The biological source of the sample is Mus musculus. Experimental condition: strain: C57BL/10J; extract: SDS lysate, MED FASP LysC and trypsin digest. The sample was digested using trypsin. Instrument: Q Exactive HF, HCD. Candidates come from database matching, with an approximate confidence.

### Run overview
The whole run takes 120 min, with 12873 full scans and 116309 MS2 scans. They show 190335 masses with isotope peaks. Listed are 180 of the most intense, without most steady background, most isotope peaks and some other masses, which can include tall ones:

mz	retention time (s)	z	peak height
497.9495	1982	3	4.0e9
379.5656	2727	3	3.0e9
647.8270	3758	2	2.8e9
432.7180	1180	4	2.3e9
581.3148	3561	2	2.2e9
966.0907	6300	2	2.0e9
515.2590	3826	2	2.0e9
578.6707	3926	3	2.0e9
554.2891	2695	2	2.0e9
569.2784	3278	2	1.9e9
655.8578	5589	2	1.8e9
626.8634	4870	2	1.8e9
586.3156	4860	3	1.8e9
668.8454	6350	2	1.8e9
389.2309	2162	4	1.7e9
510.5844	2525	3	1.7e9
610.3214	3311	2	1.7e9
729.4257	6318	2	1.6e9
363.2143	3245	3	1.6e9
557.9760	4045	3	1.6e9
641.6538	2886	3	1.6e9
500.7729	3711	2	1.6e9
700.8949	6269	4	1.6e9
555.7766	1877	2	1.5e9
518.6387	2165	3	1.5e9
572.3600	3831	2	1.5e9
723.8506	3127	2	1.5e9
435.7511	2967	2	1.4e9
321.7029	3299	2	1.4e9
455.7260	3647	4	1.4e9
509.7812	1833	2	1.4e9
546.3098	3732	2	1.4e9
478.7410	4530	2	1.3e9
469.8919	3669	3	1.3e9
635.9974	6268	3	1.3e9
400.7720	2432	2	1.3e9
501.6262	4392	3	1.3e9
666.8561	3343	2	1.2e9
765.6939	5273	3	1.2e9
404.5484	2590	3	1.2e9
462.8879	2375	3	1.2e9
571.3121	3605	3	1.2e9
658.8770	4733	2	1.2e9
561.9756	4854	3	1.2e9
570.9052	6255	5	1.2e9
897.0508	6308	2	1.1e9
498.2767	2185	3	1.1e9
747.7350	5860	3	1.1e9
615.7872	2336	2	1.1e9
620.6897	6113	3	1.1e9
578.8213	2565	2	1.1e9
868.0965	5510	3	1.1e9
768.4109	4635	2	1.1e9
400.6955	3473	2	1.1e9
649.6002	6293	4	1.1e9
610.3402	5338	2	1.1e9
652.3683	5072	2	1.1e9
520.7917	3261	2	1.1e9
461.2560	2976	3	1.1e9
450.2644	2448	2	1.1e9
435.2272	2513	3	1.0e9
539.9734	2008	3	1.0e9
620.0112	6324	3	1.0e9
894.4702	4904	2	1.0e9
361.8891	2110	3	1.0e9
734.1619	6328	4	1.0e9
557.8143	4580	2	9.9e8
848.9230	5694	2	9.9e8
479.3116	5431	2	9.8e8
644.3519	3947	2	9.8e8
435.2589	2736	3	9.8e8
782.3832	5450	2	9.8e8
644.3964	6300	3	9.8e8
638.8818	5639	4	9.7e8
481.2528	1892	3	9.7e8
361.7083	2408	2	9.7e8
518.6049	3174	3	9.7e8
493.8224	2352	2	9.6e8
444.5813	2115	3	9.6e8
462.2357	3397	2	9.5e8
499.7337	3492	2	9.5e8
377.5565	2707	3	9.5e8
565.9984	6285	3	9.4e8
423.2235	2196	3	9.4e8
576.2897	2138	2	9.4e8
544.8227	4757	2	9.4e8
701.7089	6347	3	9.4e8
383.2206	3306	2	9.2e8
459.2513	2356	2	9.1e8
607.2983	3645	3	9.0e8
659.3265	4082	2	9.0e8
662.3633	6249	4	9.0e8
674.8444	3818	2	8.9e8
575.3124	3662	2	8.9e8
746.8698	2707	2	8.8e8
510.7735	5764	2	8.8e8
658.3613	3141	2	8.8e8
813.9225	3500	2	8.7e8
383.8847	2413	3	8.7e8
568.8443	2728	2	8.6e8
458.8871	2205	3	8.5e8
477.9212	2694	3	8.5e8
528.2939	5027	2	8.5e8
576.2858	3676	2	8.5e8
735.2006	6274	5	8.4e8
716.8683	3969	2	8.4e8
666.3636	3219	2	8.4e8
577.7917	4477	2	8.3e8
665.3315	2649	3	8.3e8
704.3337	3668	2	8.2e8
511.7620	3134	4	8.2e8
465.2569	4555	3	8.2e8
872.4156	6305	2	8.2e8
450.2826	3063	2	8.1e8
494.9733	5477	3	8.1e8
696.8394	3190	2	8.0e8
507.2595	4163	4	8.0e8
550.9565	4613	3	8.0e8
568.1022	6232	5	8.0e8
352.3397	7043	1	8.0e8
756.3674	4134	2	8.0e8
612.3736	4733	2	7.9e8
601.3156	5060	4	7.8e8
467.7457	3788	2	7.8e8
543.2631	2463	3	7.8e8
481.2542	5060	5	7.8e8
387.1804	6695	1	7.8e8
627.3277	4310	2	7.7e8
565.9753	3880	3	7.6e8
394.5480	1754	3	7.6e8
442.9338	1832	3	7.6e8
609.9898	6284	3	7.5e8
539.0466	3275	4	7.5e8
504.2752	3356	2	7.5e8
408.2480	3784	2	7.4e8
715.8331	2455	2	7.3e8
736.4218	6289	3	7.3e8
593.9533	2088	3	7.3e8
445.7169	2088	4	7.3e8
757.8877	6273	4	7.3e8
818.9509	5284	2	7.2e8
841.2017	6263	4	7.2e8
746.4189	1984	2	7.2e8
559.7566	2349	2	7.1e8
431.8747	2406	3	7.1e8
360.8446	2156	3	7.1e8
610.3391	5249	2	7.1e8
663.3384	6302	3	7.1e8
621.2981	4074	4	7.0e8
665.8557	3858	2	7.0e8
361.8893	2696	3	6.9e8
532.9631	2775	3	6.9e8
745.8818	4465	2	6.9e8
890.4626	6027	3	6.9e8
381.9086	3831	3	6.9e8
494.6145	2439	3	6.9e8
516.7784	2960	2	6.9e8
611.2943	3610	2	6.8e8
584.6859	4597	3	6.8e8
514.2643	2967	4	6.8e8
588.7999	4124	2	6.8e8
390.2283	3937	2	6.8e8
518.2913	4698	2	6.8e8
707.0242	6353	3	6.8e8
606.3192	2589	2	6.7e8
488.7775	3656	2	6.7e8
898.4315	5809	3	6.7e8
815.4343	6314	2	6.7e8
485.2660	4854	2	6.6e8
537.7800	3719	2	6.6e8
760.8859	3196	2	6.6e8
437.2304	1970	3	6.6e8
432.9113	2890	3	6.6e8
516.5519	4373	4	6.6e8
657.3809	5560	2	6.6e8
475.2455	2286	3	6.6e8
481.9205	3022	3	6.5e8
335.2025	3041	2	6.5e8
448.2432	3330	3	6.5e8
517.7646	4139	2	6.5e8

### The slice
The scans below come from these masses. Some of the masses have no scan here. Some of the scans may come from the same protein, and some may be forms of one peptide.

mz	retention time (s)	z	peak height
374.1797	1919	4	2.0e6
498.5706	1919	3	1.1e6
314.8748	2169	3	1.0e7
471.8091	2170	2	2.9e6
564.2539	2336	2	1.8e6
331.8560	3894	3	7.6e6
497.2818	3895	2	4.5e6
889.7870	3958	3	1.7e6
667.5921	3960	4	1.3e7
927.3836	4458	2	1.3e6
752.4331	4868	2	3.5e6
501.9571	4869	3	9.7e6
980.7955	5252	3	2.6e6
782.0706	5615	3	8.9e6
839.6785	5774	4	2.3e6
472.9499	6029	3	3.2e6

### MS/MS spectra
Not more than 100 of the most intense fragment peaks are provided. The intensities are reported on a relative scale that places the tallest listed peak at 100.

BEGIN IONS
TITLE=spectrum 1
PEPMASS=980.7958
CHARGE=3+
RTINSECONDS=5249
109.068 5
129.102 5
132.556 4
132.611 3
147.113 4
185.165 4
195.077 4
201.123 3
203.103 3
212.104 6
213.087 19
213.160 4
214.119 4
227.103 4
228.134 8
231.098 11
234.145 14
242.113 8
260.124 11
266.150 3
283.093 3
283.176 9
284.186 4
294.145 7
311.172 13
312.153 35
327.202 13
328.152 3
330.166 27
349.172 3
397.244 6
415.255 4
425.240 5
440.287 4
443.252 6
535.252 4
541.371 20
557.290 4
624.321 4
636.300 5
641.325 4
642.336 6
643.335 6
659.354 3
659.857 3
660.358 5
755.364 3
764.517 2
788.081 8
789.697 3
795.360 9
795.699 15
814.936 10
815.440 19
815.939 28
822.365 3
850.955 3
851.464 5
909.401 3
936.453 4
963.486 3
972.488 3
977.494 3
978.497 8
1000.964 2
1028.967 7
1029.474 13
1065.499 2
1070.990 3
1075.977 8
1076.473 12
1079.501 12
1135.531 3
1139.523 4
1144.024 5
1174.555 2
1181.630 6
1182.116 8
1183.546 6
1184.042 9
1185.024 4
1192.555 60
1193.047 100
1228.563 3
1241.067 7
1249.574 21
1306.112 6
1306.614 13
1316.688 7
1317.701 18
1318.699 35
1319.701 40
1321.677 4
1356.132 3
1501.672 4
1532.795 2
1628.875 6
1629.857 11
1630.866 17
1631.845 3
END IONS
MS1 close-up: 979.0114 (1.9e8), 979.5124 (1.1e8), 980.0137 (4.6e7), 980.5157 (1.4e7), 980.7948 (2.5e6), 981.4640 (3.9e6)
Peptide call: ETVINPETGEQIQSWYRSGETWDSK, high, 99%
Annotation: 1193.047 is y20++ 13C, 1192.555 is y20++, 312.153 is b3-H2O+, 330.166 is b3+, 1249.574 is y21++, 213.087 is b2-H2O+, 234.145 is y2+, 327.202 is int VIN, 1306.614 is y22++ 13C, 1029.474 is y17++ 13C, 1079.501 is y18++, 231.098 is b2+, 1184.042 is y20-NH3++, 1028.967 is y17++, 1241.067 is y21-NH3++, 443.252 is b4+, 1306.112 is y22++, 1183.546 is y20-H2O++, 636.300 is y5+, 425.240 is b4-H2O+, 129.102 is y1-H2O+, 1144.024 is y19++, 147.113 is y1+, 1501.672 is y12+, 535.252 is y4+, 557.290 is b5+, 415.255 is a4+, 349.172 is y3+, 822.365 is y7+, 203.103 is a2+, 1228.563 is y10+, 909.401 is y8+, 1070.990 is y18-NH3++, 328.152 is int PET, 1065.499 is y9+

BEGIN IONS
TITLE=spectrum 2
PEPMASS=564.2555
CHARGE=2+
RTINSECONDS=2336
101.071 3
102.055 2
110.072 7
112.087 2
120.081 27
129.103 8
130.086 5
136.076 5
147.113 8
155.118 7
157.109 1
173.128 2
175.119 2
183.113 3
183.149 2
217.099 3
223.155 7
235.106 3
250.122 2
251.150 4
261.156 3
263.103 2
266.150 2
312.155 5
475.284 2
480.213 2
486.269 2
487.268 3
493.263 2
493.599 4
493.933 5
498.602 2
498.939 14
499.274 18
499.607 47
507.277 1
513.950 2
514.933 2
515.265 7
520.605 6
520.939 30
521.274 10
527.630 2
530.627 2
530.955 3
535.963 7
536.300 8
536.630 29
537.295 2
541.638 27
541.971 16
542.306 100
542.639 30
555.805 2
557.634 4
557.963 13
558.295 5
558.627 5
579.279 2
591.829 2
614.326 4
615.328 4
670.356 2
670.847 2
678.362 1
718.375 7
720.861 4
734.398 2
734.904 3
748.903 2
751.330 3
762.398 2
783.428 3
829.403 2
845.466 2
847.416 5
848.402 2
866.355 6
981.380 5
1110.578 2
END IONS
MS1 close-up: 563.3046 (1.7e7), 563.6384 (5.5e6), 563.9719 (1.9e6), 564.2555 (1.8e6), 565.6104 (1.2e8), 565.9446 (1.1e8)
Peptide call: no peptide assigned
Several fragments fit a peptide of similar m/z: FDDGDVTECK (2+), giving 147.113 is y1+, 250.122 is y2+, 263.103 is b2+, 480.213 is y4+, 579.279 is y5+, 751.330 is y7+, 866.355 is y8+, 981.380 is y9+

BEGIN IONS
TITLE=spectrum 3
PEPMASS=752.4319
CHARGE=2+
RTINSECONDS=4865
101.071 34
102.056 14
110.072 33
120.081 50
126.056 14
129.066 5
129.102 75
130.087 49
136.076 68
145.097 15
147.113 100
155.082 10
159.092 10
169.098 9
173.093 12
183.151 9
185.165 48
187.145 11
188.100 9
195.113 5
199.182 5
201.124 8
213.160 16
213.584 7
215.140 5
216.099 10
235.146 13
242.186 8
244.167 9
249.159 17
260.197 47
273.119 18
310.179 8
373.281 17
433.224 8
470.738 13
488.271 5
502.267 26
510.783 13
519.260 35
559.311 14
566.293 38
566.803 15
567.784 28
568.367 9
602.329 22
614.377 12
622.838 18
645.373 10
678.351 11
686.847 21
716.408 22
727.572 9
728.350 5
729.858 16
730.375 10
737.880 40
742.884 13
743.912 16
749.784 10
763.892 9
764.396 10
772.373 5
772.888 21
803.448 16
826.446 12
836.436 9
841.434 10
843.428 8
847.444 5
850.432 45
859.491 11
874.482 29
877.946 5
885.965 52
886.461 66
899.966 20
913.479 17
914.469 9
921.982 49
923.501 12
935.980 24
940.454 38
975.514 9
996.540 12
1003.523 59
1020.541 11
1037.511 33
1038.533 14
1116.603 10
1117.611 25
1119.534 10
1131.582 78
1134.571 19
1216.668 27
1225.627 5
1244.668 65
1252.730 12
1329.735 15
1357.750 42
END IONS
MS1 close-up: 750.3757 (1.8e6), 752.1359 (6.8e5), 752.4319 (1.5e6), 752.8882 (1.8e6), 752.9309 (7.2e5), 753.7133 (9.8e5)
Peptide call: FERLVASAEQLLK, high, 99%
Annotation: 147.113 is y1+, 1131.582 is b10+, 129.102 is y1-H2O+, 1244.668 is b11+, 1003.523 is b9+, 120.081 is imm. F, 130.087 is y1-NH3+, 260.197 is y2+, 1357.750 is b12+, 566.293 is b10++, 101.071 is imm. Q, 874.482 is b8+, 1216.668 is a11+, 502.267 is b9++, 716.408 is b6+, 622.838 is b11++, 373.281 is y3+, 803.448 is b7+, 743.912 is prec-NH3++, 102.056 is imm. E, 614.377 is y11++, 859.491 is y8+, 645.373 is b5+, 433.224 is b3+, 242.186 is y2-H2O+

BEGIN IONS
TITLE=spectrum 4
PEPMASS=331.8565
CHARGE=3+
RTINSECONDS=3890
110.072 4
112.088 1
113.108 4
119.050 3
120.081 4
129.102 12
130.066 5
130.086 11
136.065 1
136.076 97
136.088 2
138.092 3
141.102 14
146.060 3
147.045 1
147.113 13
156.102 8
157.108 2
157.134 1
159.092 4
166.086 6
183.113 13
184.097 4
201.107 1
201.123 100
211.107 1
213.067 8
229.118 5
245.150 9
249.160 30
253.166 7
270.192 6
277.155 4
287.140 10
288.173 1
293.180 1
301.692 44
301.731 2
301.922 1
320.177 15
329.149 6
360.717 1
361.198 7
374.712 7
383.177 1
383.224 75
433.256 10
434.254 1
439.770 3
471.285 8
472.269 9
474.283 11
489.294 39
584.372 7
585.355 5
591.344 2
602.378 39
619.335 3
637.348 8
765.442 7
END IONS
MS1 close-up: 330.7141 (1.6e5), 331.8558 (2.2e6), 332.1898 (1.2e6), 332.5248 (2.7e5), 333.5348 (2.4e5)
Peptide call: DLYIRWK, high, 99%
Annotation: 201.123 is a2+, 136.076 is imm. Y, 383.224 is y5++, 301.692 is y4++, 602.378 is y4+, 489.294 is y3+, 249.160 is int LY-CO, 147.113 is y1+, 129.102 is y1-H2O+, 130.086 is y1-NH3+, 433.256 is int YIR, 245.150 is y3++, 472.269 is y3-NH3+, 471.285 is y3-H2O+, 765.442 is y5+, 374.712 is y5-NH3++, 270.192 is int IR, 229.118 is b2+, 585.355 is y4-NH3+, 277.155 is int LY, 159.092 is imm. W, 619.335 is int YIRW, 439.770 is y6++, 211.107 is b2-H2O+, 293.180 is y4-NH3++, 112.088 is imm. R-NH3

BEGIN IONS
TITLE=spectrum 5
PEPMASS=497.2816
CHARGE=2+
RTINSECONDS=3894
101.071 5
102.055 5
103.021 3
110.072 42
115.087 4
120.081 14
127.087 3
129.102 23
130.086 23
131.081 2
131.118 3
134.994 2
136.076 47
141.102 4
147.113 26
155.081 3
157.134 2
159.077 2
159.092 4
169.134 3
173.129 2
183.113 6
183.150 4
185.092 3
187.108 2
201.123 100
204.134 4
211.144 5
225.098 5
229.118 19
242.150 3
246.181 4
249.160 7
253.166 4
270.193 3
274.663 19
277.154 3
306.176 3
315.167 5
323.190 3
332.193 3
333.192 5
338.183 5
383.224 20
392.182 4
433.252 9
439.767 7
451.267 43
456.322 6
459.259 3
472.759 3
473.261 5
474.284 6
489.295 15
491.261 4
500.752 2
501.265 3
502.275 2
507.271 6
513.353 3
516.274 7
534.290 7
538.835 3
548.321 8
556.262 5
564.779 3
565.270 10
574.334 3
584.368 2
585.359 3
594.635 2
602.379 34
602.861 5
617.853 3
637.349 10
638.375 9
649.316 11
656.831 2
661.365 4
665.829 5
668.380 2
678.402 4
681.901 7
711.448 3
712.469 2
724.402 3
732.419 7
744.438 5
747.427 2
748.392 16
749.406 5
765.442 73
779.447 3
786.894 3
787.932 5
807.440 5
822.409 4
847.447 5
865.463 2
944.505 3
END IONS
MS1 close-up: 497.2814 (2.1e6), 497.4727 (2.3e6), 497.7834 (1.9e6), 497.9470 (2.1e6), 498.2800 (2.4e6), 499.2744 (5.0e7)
Same neutral mass as scan 4, at another charge and at about the same time. Recurring here: scan 4's b2+, y1+, y3+, y4+, y5+, y5++ and y6++.
Peptide call: DLYIRWK, high, 99%
Annotation: 201.123 is a2+, 765.442 is y5+, 136.076 is imm. Y, 602.379 is y4+, 147.113 is y1+, 129.102 is y1-H2O+, 130.086 is y1-NH3+, 383.224 is y5++, 229.118 is b2+, 489.295 is y3+, 249.160 is int LY-CO, 439.767 is y6++, 847.447 is b6+, 333.192 is y2+, 392.182 is b3+, 661.365 is b5+, 159.092 is imm. W, 270.193 is int IR, 277.154 is int LY, 584.368 is y4-H2O+

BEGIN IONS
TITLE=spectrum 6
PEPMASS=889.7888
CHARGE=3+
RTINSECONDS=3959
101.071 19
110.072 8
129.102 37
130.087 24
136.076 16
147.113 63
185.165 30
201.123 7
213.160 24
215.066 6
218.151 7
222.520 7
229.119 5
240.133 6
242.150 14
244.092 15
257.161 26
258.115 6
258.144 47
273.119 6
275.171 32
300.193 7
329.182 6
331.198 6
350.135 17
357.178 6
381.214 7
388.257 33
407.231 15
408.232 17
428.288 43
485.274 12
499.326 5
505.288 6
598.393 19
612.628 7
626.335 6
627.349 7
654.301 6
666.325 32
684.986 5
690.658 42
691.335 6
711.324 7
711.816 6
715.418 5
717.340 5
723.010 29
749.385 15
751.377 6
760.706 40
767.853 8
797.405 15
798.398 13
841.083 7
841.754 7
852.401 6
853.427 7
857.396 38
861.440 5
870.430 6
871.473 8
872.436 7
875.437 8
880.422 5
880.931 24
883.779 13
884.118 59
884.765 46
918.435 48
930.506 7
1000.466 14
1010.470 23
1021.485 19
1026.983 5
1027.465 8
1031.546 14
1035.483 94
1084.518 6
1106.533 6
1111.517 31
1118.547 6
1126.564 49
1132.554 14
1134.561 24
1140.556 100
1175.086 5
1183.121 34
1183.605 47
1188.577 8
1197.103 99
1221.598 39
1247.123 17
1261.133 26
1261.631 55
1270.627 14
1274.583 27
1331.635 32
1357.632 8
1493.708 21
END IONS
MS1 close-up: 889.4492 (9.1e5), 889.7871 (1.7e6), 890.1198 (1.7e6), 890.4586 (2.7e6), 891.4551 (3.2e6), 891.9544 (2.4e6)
Peptide call: RYEFQGNHFQVTRGDYAPILQK, low, 45%; or RYEFQGNHFQVTRGDYAPIIQK, low, 45%
I/L variants: identical fragment masses.
Annotation for the leading candidate: 1140.556 is b19++, 1197.103 is b20++, 1035.483 is b17++, 147.113 is y1+, 884.118 is prec-NH3+++, 1261.631 is b21++ 13C, 918.435 is b15++, 258.144 is y2-NH3+, 129.102 is y1-H2O+, 388.257 is y3+, 275.171 is y2+, 257.161 is y2-H2O+, 1261.133 is b21++, 130.087 is y1-NH3+, 598.393 is y5+, 101.071 is imm. Q, 408.232 is y7-NH3++, 350.135 is int DYA, 1247.123 is y21-H2O++, 136.076 is imm. Y, 883.779 is prec-H2O+++, 1188.577 is b20-NH3++, 110.072 is imm. H, 930.506 is y8-NH3+, 654.301 is b10++, 852.401 is b14-NH3++, 329.182 is int QVT, 1026.983 is b17-NH3++

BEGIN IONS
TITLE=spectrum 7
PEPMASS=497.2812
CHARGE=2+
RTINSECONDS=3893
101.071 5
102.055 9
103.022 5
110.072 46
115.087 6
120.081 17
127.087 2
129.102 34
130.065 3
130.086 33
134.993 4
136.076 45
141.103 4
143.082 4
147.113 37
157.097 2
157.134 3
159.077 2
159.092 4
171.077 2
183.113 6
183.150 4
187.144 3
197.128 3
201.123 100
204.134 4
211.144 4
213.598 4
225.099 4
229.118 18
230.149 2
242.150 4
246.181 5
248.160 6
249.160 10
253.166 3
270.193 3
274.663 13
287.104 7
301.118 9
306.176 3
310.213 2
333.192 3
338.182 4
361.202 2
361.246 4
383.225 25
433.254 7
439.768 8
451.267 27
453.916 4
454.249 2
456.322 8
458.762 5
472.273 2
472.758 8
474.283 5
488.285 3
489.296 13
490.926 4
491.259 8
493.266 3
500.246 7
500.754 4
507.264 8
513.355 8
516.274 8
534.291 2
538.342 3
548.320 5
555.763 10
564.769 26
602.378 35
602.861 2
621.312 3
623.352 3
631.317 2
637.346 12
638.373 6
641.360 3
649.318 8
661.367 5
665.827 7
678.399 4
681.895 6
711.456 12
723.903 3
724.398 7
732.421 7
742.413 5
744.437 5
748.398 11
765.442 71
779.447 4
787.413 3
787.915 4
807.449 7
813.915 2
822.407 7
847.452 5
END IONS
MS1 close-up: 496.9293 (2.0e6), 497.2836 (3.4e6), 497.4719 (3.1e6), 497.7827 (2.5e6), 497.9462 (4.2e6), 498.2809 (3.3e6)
The same neutral mass as scan 4, at another charge and at about the same time. Recurring here: that scan's b2+, y1+, y3+, y4+, y5+, y5++ and y6++.
Peptide call: DLYIRWK, high, 99%
Annotation: 201.123 is a2+, 765.442 is y5+, 136.076 is imm. Y, 147.113 is y1+, 602.378 is y4+, 129.102 is y1-H2O+, 130.086 is y1-NH3+, 383.225 is y5++, 229.118 is b2+, 489.296 is y3+, 439.768 is y6++, 433.254 is int YIR, 661.367 is b5+, 847.452 is b6+, 159.092 is imm. W, 270.193 is int IR, 333.192 is y2+, 472.273 is y3-NH3+
Likely interfering peptide: ELRIETIAASSTPTPIRK (4+), giving 513.355 is y4+, 641.360 is b5+, 711.456 is y6+, 742.413 is b6+

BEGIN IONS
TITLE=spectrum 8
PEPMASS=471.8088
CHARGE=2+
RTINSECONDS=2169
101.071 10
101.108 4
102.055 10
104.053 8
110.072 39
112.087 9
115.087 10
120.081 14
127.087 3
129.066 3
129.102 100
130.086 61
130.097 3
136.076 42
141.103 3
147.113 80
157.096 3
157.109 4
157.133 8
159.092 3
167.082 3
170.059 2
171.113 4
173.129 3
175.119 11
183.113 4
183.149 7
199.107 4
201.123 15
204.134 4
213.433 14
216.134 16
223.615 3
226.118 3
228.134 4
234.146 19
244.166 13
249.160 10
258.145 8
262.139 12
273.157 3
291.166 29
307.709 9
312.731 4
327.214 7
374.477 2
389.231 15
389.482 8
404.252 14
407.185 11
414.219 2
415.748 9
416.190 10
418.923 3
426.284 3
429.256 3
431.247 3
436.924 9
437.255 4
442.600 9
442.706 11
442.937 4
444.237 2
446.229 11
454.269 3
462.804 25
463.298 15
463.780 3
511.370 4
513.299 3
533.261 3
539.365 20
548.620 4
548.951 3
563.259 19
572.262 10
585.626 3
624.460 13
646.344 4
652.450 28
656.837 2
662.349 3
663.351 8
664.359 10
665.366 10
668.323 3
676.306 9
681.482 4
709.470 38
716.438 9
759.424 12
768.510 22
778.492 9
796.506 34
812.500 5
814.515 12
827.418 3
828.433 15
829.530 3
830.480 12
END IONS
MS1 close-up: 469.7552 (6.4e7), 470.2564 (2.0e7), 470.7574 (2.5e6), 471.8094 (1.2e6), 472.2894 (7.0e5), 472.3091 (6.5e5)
Peptide call: LGRVILGSK, high, 99%
Annotation: 129.102 is y1-H2O+, 147.113 is y1+, 130.086 is y1-NH3+, 709.470 is b7+, 796.506 is b8+, 291.166 is y3+, 652.450 is b6+, 462.804 is prec-H2O++, 768.510 is a8+, 539.365 is b5+, 234.146 is y2+, 216.134 is y2-H2O+, 463.298 is prec-NH3++, 404.252 is y4+, 624.460 is a6+, 778.492 is b8-H2O+, 112.087 is imm. R-NH3, 258.145 is int LGS, 327.214 is b3+, 812.500 is y8-NH3+, 681.482 is a7+, 171.113 is b2+, 101.108 is imm. K, 511.370 is a5+, 829.530 is y8+, 426.284 is b4+, 273.157 is y3-H2O+

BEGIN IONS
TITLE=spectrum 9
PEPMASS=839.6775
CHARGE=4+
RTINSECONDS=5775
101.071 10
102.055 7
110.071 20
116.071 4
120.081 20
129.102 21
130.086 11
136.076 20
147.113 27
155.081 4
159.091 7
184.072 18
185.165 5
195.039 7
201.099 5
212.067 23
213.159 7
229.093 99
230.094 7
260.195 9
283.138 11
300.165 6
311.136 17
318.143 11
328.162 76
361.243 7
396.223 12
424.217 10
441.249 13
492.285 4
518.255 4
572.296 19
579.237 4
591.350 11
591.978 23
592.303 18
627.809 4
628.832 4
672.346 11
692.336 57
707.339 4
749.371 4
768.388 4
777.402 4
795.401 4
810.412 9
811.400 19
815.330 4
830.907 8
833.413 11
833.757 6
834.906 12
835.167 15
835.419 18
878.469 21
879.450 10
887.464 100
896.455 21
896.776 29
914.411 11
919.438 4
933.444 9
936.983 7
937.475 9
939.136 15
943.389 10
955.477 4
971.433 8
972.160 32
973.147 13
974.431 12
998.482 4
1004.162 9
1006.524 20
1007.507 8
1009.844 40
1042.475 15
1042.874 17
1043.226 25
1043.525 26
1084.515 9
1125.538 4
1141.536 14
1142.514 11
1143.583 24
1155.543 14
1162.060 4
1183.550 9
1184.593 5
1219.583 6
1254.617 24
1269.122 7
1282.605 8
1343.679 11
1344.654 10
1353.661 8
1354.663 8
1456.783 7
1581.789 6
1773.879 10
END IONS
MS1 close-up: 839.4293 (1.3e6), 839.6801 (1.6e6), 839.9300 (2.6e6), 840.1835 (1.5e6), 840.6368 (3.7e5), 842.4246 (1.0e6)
Peptide call: NNVLVQPRDDMEAVPGYLSLHQTADVMTLK picked at isotope +1, high, 98%
Annotation: 887.464 is y16++, 229.093 is b2+, 328.162 is b3+, 1009.844 is y27+++, 972.160 is y26+++, 147.113 is y1+, 1143.583 is y10+, 212.067 is b2-NH3+, 591.978 is y16+++, 878.469 is y8+, 896.455 is y24+++, 129.102 is y1-H2O+, 110.071 is imm. H, 136.076 is imm. Y, 1006.524 is y9+, 572.296 is y10++, 835.419 is prec-NH3++++ 13C, 311.136 is b3-NH3+, 1042.874 is y28+++, 939.136 is y25+++, 835.167 is prec-NH3++++, 441.249 is b4+, 591.350 is y5+, 1343.679 is y12+, 130.086 is y1-NH3+, 672.346 is y12++, 318.143 is int PGY, 424.217 is b4-NH3+, 101.071 is imm. Q, 810.412 is y14++, 260.195 is y2+, 830.907 is b15-H2O++, 1282.605 is b11+, 361.243 is y3+, 102.055 is imm. E, 936.983 is y17++, 213.159 is int VL, 1456.783 is y13+, 300.165 is a3+, 1581.789 is b14+, 201.099 is a2+, 185.165 is int VL-CO, 155.081 is int PG, 492.285 is y4+, 628.832 is y11++

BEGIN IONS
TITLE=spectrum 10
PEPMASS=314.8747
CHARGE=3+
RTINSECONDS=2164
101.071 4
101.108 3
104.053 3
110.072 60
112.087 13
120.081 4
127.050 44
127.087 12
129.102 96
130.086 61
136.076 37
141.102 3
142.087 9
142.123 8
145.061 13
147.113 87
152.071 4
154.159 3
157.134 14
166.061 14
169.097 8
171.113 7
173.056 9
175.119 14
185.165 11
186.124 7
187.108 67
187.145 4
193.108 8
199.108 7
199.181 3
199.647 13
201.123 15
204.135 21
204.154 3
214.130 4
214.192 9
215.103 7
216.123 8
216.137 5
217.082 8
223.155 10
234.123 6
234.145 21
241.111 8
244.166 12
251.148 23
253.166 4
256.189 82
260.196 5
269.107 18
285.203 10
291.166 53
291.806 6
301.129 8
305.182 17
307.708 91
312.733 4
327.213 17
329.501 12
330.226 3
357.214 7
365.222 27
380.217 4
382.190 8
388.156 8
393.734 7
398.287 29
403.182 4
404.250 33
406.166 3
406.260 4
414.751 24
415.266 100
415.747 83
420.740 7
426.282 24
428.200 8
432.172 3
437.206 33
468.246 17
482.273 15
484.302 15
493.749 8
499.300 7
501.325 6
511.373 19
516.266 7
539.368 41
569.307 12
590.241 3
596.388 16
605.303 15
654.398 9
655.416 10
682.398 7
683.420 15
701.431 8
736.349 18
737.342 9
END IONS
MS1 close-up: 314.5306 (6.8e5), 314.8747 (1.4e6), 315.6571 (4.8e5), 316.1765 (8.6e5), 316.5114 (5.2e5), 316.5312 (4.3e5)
The same neutral mass as scan 8, in a different charge state and at about the same time. Recurring here: that scan's b2+, b3+, b4+, b5+, y1+, y2+, y3+ and y4+.
Peptide call: LGRVILGSK, high, 99%
Annotation: 415.266 is y8++, 129.102 is y1-H2O+, 147.113 is y1+, 130.086 is y1-NH3+, 291.166 is y3+, 539.368 is b5+, 404.250 is y4+, 398.287 is a4+, 426.282 is b4+, 234.145 is y2+, 511.373 is a5+, 327.213 is b3+, 112.087 is imm. R-NH3, 171.113 is b2+, 216.137 is y2-H2O+, 406.260 is y8-H2O++, 101.108 is imm. K
Likely interfering peptide: GDVLHMHYTGK (4+), giving 173.056 is b2+, 204.135 is y2+, 305.182 is y3+, 468.246 is y4+, 605.303 is y5+, 736.349 is y6+

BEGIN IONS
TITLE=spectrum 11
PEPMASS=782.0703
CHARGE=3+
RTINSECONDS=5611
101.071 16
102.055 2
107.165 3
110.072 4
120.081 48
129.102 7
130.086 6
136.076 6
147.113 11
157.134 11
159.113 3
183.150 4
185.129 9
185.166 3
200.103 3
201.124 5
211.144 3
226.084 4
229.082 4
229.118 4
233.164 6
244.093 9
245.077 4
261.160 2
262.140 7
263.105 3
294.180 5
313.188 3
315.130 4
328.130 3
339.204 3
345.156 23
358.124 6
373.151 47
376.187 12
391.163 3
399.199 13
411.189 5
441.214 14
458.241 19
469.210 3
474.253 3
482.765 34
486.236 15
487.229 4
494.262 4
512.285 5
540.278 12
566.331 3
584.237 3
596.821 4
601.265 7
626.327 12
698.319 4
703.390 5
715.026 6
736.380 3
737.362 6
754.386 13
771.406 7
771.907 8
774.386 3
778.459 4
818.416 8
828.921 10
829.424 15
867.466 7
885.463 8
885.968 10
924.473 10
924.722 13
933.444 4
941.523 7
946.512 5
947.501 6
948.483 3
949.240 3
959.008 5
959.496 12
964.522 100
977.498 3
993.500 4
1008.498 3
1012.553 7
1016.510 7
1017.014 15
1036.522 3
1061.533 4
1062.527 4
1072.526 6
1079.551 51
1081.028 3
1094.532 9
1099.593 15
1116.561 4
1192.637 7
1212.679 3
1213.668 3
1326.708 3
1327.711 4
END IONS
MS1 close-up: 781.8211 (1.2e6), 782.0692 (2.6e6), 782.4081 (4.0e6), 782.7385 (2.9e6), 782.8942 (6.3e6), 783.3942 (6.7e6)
Peptide call: LAQDFLDSQNLSAYNTRLFK, high, 99%
Annotation: 120.081 is imm. F, 101.071 is imm. Q, 1099.593 is y9+, 829.424 is y14++ 13C, 1017.014 is b18-H2O++, 376.187 is int DFL, 157.134 is a2+, 147.113 is y1+, 885.968 is y15++ 13C, 828.921 is y14++, 185.129 is b2+, 885.463 is y15++, 771.907 is y13++ 13C, 1016.510 is y17++, 771.406 is y13++, 941.523 is y7+, 1012.553 is y8+, 129.102 is y1-H2O+, 136.076 is imm. Y, 130.086 is y1-NH3+, 294.180 is y2+, 411.189 is b4-NH3+, 959.008 is y16++, 315.130 is int AQD, 1327.711 is y11+ 13C, 778.459 is y6+, 1326.708 is y11+, 1212.679 is y10+, 391.163 is int QDF, 313.188 is b3+

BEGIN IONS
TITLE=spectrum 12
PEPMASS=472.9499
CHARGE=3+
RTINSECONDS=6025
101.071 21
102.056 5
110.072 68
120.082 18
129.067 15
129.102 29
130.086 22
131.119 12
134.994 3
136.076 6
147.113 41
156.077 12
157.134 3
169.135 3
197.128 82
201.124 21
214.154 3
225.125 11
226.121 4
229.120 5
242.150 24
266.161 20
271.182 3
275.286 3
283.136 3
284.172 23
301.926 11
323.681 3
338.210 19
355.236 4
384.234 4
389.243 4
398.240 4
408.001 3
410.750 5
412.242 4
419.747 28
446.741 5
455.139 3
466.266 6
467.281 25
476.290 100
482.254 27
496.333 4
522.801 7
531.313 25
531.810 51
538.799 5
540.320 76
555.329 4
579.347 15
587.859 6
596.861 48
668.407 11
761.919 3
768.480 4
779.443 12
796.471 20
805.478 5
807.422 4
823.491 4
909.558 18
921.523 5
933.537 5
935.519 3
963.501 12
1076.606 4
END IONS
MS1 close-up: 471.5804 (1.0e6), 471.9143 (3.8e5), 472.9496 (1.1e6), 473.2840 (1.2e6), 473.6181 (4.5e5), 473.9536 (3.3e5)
Peptide call: [Gln->pyro-Glu]-QILQLARDLVHK, high, 99%
Annotation: 476.290 is y8++, 197.128 is a2+, 540.320 is y9++, 110.072 is imm. H, 531.810 is y9-NH3++, 596.861 is y10++, 147.113 is y1+, 129.102 is y1-H2O+, 419.747 is y7++, 467.281 is prec-NH3+++, 531.313 is y9-H2O++, 242.150 is int LQ, 284.172 is y2+, 130.086 is y1-NH3+, 101.071 is imm. Q, 201.124 is int DL-CO, 266.161 is y2-H2O+, 338.210 is b3+, 579.347 is b5+, 225.125 is b2+, 587.859 is y10-H2O++, 466.266 is b4+, 921.523 is b8+, 229.120 is int DL, 410.750 is y7-H2O++, 355.236 is int ILQ, 496.333 is y4+, 384.234 is y6++, 214.154 is int LQ-CO

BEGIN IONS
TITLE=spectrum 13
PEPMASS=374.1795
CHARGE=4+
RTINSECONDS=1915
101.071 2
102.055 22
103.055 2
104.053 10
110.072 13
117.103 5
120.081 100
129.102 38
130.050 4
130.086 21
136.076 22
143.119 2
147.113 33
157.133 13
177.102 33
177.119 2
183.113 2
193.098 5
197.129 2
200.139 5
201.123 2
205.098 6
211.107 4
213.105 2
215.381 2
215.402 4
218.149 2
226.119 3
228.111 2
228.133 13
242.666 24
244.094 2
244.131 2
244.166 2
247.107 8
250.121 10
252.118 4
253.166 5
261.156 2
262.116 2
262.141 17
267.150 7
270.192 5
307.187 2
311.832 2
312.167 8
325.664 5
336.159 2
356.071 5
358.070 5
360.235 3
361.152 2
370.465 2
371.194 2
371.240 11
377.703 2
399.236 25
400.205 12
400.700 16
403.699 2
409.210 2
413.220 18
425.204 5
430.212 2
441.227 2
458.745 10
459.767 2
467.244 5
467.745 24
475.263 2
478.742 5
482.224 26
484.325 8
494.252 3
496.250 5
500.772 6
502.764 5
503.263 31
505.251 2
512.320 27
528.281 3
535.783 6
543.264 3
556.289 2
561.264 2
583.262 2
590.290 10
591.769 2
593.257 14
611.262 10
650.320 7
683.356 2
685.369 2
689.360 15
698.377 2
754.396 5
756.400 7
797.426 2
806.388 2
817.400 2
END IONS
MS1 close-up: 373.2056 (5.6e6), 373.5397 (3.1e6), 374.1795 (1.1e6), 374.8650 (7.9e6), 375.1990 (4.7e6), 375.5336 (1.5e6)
Peptide call: FFNEMAERHNAK, high, 99%
Annotation: 120.081 is imm. F, 129.102 is y1-H2O+, 147.113 is y1+, 102.055 is imm. E, 130.086 is y1-NH3+, 413.220 is y7++, 110.072 is imm. H, 104.053 is imm. M, 267.150 is a2+, 478.742 is y8++, 754.396 is y6+, 200.139 is y2-H2O+, 543.264 is y9++, 377.703 is y6++, 218.149 is y2+, 201.123 is y2-NH3+, 591.769 is y10-NH3++
Likely interfering peptide: GFVQVDDGRK (3+), giving 205.098 is b2+, 360.235 is y3+, 475.263 is y4+, 590.290 is y5+, 689.360 is y6+

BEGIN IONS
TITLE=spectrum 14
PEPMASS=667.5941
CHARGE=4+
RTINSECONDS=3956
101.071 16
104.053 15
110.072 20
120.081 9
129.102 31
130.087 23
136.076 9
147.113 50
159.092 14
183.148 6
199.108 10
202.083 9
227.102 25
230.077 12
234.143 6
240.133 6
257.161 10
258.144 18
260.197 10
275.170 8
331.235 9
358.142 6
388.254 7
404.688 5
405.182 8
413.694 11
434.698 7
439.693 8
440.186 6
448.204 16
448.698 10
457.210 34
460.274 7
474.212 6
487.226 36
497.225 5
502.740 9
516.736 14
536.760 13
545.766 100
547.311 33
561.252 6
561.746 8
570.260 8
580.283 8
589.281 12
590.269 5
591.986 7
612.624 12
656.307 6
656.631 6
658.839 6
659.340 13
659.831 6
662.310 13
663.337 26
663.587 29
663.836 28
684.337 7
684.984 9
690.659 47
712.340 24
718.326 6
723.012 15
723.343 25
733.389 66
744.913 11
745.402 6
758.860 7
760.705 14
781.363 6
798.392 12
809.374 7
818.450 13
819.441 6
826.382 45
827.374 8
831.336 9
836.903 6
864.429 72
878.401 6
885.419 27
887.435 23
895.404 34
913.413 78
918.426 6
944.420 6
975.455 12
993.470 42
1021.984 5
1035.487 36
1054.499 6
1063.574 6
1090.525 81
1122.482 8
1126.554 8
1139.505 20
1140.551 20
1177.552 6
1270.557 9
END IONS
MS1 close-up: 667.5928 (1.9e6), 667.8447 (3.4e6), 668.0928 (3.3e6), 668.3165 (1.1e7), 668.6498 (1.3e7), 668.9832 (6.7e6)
Peptide call: RYEFQGNHFQVTRGDYAPILQK, low, 45%; or RYEFQGNHFQVTRGDYAPIIQK, low, 45%
I/L variants: identical fragment masses.
Annotation for the leading candidate: 147.113 is y1+, 690.659 is b17+++, 1035.487 is b17++, 895.404 is b7+, 129.102 is y1-H2O+, 663.587 is prec-NH3++++ 13C, 663.836 is prec-NH3++++ 13C2, 663.337 is prec-NH3++++, 723.343 is b18+++ 13C, 130.087 is y1-NH3+, 1140.551 is b19++, 110.072 is imm. H, 258.144 is y2-NH3+, 448.204 is b7++, 101.071 is imm. Q, 723.012 is b18+++, 516.736 is b8++, 760.705 is b19+++, 818.450 is y14++, 798.392 is b20+++, 612.624 is b15+++, 744.913 is y13++, 257.161 is y2-H2O+, 120.081 is imm. F, 136.076 is imm. Y, 439.693 is b7-NH3++, 275.170 is y2+, 388.254 is y3+, 918.426 is b15++, 781.363 is b6+, 590.269 is b9++
Likely interfering peptide: DNTRPGANSPEMWSEAIK (3+), giving 230.077 is b2+, 260.197 is y2+, 331.235 is y3+, 460.274 is y4+, 487.226 is b4+, 547.311 is y5+, 712.340 is b7+, 733.389 is y6+, 826.382 is b8+, 864.429 is y7+, 913.413 is b9+, 993.470 is y8+, 1090.525 is y9+, 1139.505 is b11+, 1177.552 is y10+, 1270.557 is b12+

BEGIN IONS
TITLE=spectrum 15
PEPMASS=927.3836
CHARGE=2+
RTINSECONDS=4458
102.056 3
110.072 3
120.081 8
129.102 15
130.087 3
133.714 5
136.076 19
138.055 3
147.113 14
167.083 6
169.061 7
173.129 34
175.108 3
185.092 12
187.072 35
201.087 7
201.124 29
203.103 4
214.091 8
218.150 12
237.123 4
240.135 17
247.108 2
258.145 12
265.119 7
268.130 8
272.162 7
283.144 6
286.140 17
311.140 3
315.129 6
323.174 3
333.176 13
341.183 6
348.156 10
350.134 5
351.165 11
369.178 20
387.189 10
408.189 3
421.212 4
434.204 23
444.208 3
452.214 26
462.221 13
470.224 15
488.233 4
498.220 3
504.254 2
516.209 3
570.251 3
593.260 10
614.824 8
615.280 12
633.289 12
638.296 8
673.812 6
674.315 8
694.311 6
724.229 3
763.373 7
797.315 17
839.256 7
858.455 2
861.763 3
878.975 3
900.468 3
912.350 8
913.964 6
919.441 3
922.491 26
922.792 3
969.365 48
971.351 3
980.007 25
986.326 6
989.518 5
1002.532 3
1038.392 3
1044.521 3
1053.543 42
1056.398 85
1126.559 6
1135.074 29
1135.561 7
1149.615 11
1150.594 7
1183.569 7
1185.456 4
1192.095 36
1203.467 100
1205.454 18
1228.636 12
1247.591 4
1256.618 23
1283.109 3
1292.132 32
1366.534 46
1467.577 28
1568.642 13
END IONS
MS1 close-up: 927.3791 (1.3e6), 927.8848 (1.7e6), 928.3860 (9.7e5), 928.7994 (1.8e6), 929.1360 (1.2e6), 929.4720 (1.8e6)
Peptide call: EGVTTYFSGDCTMEDAK, high, 99%
Annotation: 1203.467 is y11+, 1056.398 is y10+, 969.365 is y9+, 1366.534 is y12+, 187.072 is b2+, 201.124 is y2-NH3+, 1467.577 is y13+, 369.178 is b4-H2O+, 136.076 is imm. Y, 286.140 is b3+, 797.315 is y7+, 129.102 is y1-H2O+, 470.224 is b5-H2O+, 147.113 is y1+, 1568.642 is y14+, 462.221 is y4+, 333.176 is y3+, 258.145 is a3+, 185.092 is int TT-H2O, 218.150 is y2+, 633.289 is b6-H2O+, 593.260 is y5+, 387.189 is b4+, 912.350 is y8+, 120.081 is imm. F, 268.130 is b3-H2O+, 265.119 is int TY, 169.061 is b2-H2O+, 283.144 is int YF-CO, 694.311 is y6+, 203.103 is int TT, 237.123 is int TY-CO, 488.233 is b5+, 1185.456 is y11-H2O+, 130.087 is y1-NH3+, 444.208 is y4-H2O+, 102.056 is a1+, 175.108 is int TT-CO, 311.140 is int YF, 1038.392 is y10-H2O+, 247.108 is int TY-H2O

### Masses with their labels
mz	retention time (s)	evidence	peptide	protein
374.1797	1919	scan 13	FFNEMAERHNAK	Sgsm1
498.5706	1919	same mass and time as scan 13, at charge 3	FFNEMAERHNAK	Sgsm1
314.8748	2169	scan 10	LGRVILGSK	Dpp3
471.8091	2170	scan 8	LGRVILGSK	Dpp3
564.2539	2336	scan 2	not assigned	-
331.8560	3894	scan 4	DLYIRWK	Dpp3
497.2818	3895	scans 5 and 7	DLYIRWK	Dpp3
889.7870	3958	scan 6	RYEFQGNHFQVTRGDYAPILQK (I or L uncertain)	Dpp3
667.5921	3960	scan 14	RYEFQGNHFQVTRGDYAPILQK (I or L uncertain)	Dpp3
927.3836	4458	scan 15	EGVTTYFSGDCTMEDAK	Dpp3
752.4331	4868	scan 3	FERLVASAEQLLK	Dpp3
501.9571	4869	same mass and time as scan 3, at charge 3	FERLVASAEQLLK	Dpp3
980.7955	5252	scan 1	ETVINPETGEQIQSWYRSGETWDSK	Dpp3
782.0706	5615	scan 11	LAQDFLDSQNLSAYNTRLFK	Dpp3
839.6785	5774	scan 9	NNVLVQPRDDMEAVPGYLSLHQTADVMTLK picked at isotope +1	Sgsm1
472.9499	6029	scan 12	[Gln->pyro-Glu]-QILQLARDLVHK	Sgsm1

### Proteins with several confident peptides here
- Scans 1, 3, 4, 5, 6, 7, 8, 10, 11, 14 and 15: 7 peptides of Dipeptidyl peptidase 3 (Dpp3, Q99KK7). These scans cover residues 123-131, 166-202, 236-257, 343-355, 433-439 and 474-498 of its 738 residues.
- Scans 9, 12 and 13: 3 peptides of Small G protein signaling modulator 1 (Sgsm1, Q8BPQ7). These scans cover residues 261-290 and 1062-1085 of its 1093 residues.